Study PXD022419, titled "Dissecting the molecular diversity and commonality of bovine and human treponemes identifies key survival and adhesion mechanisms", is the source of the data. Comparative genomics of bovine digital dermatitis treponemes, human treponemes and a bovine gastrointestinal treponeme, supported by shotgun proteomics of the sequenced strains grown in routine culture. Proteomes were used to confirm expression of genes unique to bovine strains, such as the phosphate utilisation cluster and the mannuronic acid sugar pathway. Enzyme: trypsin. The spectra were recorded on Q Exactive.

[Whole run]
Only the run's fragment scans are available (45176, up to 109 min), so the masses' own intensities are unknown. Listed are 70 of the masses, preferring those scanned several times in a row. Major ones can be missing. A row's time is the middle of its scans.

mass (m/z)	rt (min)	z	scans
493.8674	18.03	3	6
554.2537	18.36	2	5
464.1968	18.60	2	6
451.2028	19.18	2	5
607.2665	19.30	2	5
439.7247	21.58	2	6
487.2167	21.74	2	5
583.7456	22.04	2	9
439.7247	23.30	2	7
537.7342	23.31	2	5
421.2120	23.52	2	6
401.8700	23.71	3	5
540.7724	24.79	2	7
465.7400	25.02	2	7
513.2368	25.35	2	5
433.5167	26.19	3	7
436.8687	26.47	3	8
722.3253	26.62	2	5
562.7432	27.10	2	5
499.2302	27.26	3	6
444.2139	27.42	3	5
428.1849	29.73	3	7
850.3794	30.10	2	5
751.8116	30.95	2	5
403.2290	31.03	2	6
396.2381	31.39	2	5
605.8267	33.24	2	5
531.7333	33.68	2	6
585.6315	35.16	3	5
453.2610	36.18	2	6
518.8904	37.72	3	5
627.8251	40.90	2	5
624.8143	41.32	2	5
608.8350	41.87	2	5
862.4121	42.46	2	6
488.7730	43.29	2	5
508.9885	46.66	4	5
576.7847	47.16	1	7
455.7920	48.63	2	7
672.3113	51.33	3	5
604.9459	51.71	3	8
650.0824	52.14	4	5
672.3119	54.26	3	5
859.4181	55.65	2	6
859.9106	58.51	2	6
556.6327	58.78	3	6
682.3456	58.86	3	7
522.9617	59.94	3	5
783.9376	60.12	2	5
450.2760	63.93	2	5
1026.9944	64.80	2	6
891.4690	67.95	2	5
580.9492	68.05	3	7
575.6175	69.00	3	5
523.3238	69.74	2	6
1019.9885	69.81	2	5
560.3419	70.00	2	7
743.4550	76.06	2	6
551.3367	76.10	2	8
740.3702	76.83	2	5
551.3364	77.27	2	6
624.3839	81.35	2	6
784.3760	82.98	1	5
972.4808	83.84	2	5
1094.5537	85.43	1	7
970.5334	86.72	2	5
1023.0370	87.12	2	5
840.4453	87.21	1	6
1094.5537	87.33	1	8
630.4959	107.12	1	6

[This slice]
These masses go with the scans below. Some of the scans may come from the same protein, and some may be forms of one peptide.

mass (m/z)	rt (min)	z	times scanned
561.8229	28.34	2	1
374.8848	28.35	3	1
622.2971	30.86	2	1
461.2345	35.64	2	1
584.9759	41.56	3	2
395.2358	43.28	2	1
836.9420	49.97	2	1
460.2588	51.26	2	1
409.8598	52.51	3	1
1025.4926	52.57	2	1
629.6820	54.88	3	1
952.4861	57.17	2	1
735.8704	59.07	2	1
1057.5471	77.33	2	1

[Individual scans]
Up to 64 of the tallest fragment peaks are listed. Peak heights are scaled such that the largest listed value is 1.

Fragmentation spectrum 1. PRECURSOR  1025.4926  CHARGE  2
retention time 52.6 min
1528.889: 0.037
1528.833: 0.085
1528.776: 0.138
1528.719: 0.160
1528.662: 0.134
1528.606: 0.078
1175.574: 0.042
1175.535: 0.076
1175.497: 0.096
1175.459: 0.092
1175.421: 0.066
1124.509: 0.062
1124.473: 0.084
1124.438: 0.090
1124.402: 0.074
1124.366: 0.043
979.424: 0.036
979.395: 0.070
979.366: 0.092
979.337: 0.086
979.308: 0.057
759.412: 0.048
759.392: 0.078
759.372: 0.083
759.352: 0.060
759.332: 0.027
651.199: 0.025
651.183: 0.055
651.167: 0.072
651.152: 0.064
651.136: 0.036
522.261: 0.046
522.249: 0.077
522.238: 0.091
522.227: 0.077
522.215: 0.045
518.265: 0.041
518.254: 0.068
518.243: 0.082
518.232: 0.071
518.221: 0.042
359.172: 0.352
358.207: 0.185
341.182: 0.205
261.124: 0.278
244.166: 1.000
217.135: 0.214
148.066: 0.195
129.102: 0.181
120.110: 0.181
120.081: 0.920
Assignment: YPFNPNGSVSDIAGIC[+57.0215]NPK - 90%
Fragment annotation: 120.081: F immonium | 129.102: y1-H2O | 244.166: y2 | 261.124: b2 | 341.182: y3-NH3 | 358.207: y3 | 359.172: int(PFN) | 518.243: y4 | 522.238: b4 | 759.372: y7 | 1528.719: y15

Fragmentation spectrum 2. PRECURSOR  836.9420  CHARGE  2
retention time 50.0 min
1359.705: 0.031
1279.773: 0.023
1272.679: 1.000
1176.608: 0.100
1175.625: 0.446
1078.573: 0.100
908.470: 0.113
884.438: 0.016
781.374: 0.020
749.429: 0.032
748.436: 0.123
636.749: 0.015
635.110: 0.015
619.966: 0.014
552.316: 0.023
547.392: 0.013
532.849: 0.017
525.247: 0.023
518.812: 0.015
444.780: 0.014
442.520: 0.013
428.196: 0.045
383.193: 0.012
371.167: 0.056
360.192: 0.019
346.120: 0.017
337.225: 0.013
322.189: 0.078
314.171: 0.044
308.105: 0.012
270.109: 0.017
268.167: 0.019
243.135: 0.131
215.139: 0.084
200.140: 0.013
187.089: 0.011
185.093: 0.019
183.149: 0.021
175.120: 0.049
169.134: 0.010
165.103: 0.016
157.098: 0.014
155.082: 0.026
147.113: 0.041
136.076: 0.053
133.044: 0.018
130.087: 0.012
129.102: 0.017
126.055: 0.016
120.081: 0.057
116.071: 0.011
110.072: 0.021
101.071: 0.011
Assignment: IEASPPGLC[+57.0215]PVYITR - 99%
Fragment annotation: 133.044: C(cam) immonium | 136.076: Y immonium | 155.082: int(PG) | 157.098: int(SP-CO) | 175.120: y1 | 185.093: int(SP) | 215.139: a2 | 243.135: b2 | 268.167: int(PGL) | 314.171: b3 | 360.192: int(PVY) | 383.193: b4-H2O | 428.196: int(PGLC[+57.0215]) | 525.247: int(PPGLC[+57.0215]) | 552.316: y4 | 748.436: y6 | 908.470: y7 | 1078.573: y9 | 1175.625: y10 | 1272.679: y11 | 1359.705: y12

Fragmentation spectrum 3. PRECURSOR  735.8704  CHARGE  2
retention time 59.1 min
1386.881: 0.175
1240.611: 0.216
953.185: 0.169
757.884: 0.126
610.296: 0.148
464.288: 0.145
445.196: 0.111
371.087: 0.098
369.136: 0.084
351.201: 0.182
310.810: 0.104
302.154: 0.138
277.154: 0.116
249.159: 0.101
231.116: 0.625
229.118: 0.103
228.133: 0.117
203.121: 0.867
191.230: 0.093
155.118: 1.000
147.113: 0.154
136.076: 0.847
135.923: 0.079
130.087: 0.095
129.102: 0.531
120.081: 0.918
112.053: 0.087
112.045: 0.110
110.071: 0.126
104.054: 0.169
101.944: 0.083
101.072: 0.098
Assignment: VMAANIDEYLGFK - 90%
Fragment annotation: 104.054: M immonium | 120.081: F immonium | 129.102: y1-H2O | 130.087: y1-NH3 | 136.076: Y immonium | 147.113: y1 | 203.121: a2 | 228.133: int(NI) | 229.118: int(ID) | 231.116: b2 | 277.154: y2-NH3 | 302.154: b3 | 351.201: y3 | 464.288: y4 | 1240.611: y11

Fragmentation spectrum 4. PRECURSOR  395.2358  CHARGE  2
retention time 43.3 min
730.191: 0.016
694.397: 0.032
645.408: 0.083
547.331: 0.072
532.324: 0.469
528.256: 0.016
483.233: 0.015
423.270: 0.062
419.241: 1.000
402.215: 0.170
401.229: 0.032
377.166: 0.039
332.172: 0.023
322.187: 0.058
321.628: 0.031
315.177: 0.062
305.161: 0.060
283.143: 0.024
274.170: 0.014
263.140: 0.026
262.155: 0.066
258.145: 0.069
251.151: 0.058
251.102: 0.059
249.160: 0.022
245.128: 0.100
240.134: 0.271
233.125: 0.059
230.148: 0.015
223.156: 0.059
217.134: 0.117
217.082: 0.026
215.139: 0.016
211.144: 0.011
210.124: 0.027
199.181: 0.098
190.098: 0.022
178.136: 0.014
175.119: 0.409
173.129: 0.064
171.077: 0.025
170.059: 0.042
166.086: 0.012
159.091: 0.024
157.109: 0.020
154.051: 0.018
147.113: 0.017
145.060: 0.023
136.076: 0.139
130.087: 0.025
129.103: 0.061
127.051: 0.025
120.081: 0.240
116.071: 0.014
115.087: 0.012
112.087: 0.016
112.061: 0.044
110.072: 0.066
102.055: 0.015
Assignment: GSILPFR - 99%
Fragment annotation: 112.087: R-NH3 immonium | 120.081: F immonium | 127.051: b2-H2O | 145.060: b2 | 157.109: y1-H2O | 175.119: y1 | 211.144: int(LP) | 217.134: int(PF-CO) | 230.148: a3 | 240.134: b3-H2O | 245.128: int(PF) | 258.145: b3 | 305.161: y2-NH3 | 322.187: y2 | 401.229: y3-H2O | 402.215: y3-NH3 | 419.241: y3 | 532.324: y4 | 645.408: y5

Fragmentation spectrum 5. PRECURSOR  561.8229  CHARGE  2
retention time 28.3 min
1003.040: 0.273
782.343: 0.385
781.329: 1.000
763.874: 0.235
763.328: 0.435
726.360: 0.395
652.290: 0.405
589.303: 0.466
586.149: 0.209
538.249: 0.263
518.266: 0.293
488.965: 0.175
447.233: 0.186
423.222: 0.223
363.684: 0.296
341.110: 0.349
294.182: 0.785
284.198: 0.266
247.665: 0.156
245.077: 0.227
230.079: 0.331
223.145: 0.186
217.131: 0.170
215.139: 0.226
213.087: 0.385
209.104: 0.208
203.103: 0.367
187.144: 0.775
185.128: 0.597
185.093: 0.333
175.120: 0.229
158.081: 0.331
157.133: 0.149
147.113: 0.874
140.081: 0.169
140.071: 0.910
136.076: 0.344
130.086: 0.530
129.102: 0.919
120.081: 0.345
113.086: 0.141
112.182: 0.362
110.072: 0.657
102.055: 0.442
Assignment: ALVLHAAGTNR - 99%
Fragment annotation: 110.072: H immonium | 157.133: a2 | 175.120: y1 | 185.128: b2 | 284.198: b3 | 294.182: b6-H2O++ | 363.684: y7++ | 447.233: y4 | 518.266: y5 | 589.303: y6 | 726.360: y7

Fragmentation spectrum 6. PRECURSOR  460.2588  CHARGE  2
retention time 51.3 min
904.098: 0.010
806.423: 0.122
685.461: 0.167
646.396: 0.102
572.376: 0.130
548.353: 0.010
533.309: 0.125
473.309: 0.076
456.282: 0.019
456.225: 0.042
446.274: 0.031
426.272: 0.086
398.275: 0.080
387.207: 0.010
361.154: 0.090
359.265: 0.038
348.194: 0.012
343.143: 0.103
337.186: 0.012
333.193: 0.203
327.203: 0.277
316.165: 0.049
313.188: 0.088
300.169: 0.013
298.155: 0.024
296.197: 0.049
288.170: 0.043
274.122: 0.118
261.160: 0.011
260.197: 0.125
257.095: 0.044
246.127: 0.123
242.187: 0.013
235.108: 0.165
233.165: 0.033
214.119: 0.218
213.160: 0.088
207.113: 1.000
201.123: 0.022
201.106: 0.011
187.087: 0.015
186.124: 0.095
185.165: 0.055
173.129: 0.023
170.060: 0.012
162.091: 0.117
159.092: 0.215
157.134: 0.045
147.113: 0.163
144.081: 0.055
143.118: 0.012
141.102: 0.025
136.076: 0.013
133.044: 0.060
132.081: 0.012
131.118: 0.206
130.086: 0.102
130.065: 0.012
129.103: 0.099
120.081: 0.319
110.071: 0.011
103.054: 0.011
Assignment: LC[+57.0215]LSLWK - 99%
Fragment annotation: 129.103: y1-H2O | 130.086: y1-NH3 | 133.044: C(cam) immonium | 147.113: y1 | 159.092: W immonium | 246.127: a2 | 274.122: b2 | 316.165: y2-NH3 | 333.193: y2 | 343.143: int(C[+57.0215]LS-H2O) | 361.154: int(C[+57.0215]LS) | 387.207: b3 | 446.274: y3 | 456.225: b4-H2O | 533.309: y4 | 646.396: y5 | 806.423: y6
Another precursor seems to contribute: SFLVNVLK (2+), giving 235.108: b2 | 260.197: y2 | 348.194: b3 | 359.265: y3 | 473.309: y4 | 572.376: y5 | 685.461: y6

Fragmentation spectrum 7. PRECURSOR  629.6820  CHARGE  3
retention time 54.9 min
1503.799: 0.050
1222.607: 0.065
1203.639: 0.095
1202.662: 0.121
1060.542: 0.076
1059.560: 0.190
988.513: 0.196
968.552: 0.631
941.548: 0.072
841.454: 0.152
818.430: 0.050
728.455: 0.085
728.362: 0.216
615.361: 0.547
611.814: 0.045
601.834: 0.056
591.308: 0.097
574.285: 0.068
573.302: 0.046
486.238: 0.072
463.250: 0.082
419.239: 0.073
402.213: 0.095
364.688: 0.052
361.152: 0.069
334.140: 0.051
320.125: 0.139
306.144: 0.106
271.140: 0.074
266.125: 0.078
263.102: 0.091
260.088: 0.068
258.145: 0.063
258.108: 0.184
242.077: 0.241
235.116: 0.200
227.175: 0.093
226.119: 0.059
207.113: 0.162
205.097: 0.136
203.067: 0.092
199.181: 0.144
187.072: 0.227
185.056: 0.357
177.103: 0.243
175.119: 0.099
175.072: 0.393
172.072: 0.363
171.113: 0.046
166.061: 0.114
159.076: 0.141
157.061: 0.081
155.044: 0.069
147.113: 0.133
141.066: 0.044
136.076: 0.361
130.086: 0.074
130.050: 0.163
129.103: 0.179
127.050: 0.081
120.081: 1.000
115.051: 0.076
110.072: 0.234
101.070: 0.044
Assignment: GNVLGLMPHPENNIIIR - 90%
Fragment annotation: 110.072: H immonium | 155.044: b2-NH3 | 172.072: b2 | 175.119: y1 | 271.140: b3 | 601.834: y10++ | 968.552: y8 | 1202.662: y10 | 1503.799: y13
Another precursor seems to contribute: DSGFDAAYAFIHQTSQK (3+), giving 147.113: y1 | 203.067: b2 | 260.088: b3 | 463.250: y4 | 591.308: y5 | 841.454: y7 | 1059.560: y9

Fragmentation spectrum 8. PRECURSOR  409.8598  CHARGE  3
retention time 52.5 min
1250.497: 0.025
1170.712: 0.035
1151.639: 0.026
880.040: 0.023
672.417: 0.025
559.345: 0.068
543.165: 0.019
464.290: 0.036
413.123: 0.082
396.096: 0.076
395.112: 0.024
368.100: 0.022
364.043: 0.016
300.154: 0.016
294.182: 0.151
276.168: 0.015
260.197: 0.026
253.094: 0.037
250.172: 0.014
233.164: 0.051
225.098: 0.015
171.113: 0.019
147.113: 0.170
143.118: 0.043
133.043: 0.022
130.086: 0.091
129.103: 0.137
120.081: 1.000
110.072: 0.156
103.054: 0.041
Assignment: C[+57.0215]DHFGFGIFK - 90%
Fragment annotation: 110.072: H immonium | 120.081: F immonium | 129.103: y1-H2O | 130.086: y1-NH3 | 133.043: a1 | 143.118: int(GI-CO) | 147.113: y1 | 171.113: int(GI) | 225.098: int(DH-CO) | 253.094: int(DH) | 294.182: y2 | 395.112: b3-H2O | 413.123: b3 | 464.290: y4

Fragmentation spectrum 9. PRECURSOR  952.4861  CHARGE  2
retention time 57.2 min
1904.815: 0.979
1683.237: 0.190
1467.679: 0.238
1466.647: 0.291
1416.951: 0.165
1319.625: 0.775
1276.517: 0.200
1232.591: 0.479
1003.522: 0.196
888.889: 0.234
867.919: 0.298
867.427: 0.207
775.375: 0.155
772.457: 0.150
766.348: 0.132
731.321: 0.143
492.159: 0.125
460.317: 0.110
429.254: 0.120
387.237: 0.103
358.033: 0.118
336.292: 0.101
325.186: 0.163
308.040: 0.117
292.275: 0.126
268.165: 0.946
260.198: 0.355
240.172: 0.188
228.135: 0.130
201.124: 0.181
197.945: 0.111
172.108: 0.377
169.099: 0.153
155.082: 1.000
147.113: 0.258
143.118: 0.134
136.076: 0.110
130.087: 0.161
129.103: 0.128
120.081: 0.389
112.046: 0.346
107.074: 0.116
Assignment: GLPGLFSGGDC[+57.0215]ASGPATVIK - 99%
Fragment annotation: 120.081: F immonium | 129.103: y1-H2O | 130.087: y1-NH3 | 143.118: a2 | 147.113: y1 | 155.082: int(PG) | 169.099: int(PA) | 201.124: int(TV) | 240.172: a3 | 260.198: y2 | 268.165: b3 | 325.186: b4 | 460.317: y4 | 772.457: y8 | 867.427: y18++ | 1003.522: y10 | 1232.591: y13 | 1319.625: y14

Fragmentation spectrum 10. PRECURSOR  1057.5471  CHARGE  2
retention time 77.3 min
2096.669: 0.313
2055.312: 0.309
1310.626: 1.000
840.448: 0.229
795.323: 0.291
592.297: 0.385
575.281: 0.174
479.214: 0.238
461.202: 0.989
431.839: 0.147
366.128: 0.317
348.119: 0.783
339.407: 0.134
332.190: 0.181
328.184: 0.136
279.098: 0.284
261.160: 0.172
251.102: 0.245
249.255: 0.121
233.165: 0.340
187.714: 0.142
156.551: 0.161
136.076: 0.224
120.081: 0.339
Assignment: DYSILVIPGGFSYADALGAGK - 90%
Fragment annotation: 120.081: F immonium | 136.076: Y immonium | 251.102: a2 | 279.098: b2 | 332.190: y4 | 348.119: b3-H2O | 366.128: b3 | 461.202: b4-H2O | 479.214: b4 | 592.297: b5 | 1310.626: y14

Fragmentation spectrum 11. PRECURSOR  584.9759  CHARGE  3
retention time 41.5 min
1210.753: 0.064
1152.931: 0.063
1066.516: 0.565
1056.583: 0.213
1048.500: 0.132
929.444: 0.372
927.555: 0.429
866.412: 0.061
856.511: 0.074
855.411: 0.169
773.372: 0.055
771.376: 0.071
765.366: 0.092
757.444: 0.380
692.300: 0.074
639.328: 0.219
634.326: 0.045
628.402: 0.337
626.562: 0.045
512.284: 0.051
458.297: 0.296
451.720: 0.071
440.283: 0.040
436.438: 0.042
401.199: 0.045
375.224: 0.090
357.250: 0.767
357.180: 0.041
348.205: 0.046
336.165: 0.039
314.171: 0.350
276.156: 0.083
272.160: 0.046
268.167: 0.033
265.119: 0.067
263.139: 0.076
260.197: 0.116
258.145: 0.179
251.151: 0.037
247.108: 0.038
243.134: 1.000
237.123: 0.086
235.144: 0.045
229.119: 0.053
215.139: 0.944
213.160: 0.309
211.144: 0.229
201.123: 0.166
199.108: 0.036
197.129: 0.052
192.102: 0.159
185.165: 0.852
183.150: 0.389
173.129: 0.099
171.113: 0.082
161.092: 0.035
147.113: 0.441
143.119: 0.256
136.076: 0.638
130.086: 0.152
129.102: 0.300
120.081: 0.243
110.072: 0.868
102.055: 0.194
Assignment: IVYTPLHGTGAMHVEK - 99%
Fragment annotation: 102.055: E immonium | 110.072: H immonium | 129.102: y1-H2O | 130.086: y1-NH3 | 136.076: Y immonium | 147.113: y1 | 185.165: a2 | 213.160: b2 | 258.145: y2-H2O | 276.156: y2 | 348.205: int(PLH) | 375.224: y3 | 512.284: y4 | 771.376: y7 | 855.411: y8-NH3 | 929.444: y9 | 1048.500: y10-H2O | 1066.516: y10
Another precursor seems to contribute: IEAVEGITPIK (2+), giving 243.134: b2 | 260.197: y2 | 314.171: b3 | 357.250: y3 | 458.297: y4 | 628.402: y6 | 757.444: y7 | 856.511: y8 | 927.555: y9

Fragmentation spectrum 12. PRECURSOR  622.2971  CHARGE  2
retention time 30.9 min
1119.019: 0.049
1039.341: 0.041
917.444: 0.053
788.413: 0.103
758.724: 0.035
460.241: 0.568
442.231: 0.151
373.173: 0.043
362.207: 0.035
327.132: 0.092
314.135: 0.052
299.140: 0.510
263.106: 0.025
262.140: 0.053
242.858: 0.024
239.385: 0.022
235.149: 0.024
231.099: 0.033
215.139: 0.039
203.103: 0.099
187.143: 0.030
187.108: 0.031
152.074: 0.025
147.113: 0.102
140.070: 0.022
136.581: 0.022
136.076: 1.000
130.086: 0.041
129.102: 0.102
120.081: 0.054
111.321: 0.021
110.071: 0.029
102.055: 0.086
Assignment: YYEASGIPTDK - 99%
Fragment annotation: 102.055: E immonium | 129.102: y1-H2O | 130.086: y1-NH3 | 136.076: Y immonium | 147.113: y1 | 262.140: y2 | 299.140: a2 | 314.135: int(PTD) | 327.132: b2 | 442.231: y4-H2O | 460.241: y4 | 788.413: y8 | 917.444: y9

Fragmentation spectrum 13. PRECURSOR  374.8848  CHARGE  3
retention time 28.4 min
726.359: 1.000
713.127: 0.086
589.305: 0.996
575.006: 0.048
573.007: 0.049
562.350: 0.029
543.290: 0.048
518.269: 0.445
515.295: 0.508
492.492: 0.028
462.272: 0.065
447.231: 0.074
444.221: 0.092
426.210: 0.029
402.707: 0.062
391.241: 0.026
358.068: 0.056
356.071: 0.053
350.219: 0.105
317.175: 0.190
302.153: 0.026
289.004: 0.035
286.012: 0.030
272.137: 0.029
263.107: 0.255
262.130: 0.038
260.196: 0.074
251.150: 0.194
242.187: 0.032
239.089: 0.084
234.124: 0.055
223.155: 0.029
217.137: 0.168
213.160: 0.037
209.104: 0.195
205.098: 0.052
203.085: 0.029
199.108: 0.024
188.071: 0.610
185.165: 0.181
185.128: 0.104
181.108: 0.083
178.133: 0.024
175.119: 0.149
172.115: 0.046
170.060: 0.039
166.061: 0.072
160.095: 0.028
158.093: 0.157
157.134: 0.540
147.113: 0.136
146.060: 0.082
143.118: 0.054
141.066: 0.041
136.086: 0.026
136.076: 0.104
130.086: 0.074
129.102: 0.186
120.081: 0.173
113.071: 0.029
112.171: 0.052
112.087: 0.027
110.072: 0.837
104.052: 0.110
Same neutral mass as scan 5, at another charge and at about the same time. Shared peaks include that scan's b2, y1, y4, y5, y6 and y7.
Assignment: ALVLHAAGTNR - 99%
Fragment annotation: 110.072: H immonium | 112.087: R-NH3 immonium | 157.134: a2 | 158.093: y1-NH3 | 175.119: y1 | 181.108: int(HA-CO) | 185.128: b2 | 185.165: int(LV-CO) | 209.104: int(HA) | 213.160: int(LV) | 223.155: int(LH-CO) | 251.150: int(LH) | 272.137: y2-NH3 | 350.219: int(VLH) | 447.231: y4 | 518.269: y5 | 589.305: y6 | 726.359: y7

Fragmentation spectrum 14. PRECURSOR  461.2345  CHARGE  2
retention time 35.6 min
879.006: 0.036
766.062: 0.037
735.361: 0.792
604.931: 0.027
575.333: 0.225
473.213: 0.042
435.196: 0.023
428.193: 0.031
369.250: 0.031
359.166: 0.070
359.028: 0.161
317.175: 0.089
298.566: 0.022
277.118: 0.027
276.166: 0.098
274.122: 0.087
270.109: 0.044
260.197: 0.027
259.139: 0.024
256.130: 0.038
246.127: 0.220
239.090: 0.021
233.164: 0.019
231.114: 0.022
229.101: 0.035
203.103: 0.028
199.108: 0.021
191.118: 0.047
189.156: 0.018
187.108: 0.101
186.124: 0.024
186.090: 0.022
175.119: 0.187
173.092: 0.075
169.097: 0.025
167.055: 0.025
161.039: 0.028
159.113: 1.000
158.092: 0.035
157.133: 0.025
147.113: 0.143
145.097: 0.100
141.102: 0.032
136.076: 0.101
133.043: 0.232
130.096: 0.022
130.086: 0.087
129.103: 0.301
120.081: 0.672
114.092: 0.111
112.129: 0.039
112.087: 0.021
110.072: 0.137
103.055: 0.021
Assignment: SVC[+57.0215]IWTR - 60%
Fragment annotation: 112.087: R-NH3 immonium | 133.043: C(cam) immonium | 158.092: y1-NH3 | 159.113: a2 | 169.097: b2-H2O | 175.119: y1 | 187.108: b2 | 246.127: int(C[+57.0215]I-CO) | 259.139: y2-NH3 | 274.122: int(C[+57.0215]I) | 276.166: y2 | 575.333: y4 | 735.361: y5

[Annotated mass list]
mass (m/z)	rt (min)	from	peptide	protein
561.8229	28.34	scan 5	ALVLHAAGTNR	purQ
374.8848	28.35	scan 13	ALVLHAAGTNR	purQ
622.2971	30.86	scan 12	YYEASGIPTDK	Glutamate synthase (NADPH) small subunit (S5ZQ60)
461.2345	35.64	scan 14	SVC[+57.0215]IWTR (uncertain)	purQ, if the peptide is right
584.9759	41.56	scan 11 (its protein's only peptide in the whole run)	IVYTPLHGTGAMHVEK	Phosphoglucomutase (A0AA87NTH3) (rests on one peptide)
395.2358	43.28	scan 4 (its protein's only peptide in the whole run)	GSILPFR	Uncharacterized protein (S6A4Y5) (rests on one peptide)
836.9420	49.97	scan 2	IEASPPGLC[+57.0215]PVYITR	Glutamate synthase (NADPH) small subunit (S5ZQ60)
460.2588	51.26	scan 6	LC[+57.0215]LSLWK	purQ
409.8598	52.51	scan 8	C[+57.0215]DHFGFGIFK	Glutamate synthase (NADPH) small subunit (S5ZQ60)
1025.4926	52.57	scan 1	YPFNPNGSVSDIAGIC[+57.0215]NPK	purQ
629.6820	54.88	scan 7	GNVLGLMPHPENNIIIR	purQ
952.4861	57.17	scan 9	GLPGLFSGGDC[+57.0215]ASGPATVIK	Glutamate synthase (NADPH) small subunit (S5ZQ60)
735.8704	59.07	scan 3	VMAANIDEYLGFK	Glutamate synthase (NADPH) small subunit (S5ZQ60)
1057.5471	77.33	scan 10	DYSILVIPGGFSYADALGAGK	purQ

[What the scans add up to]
- Scans 1, 5, 6, 7, 10 and 13: 5 peptides of Phosphoribosylformylglycinamidine synthetase I (purQ, S5ZQR7, Treponema pedis). These scans cover residues 5-15, 47-67, 206-241 and 254-260 of its 267 residues. Scan 14 may belong here too.
- Scans 2, 3, 8, 9 and 12: 5 peptides of Glutamate synthase (NADPH) small subunit (TPE_2308, S5ZQ60, Treponema pedis). These scans cover residues 29-43, 475-485, 498-517, 524-536 and 595-604 of its 611 residues.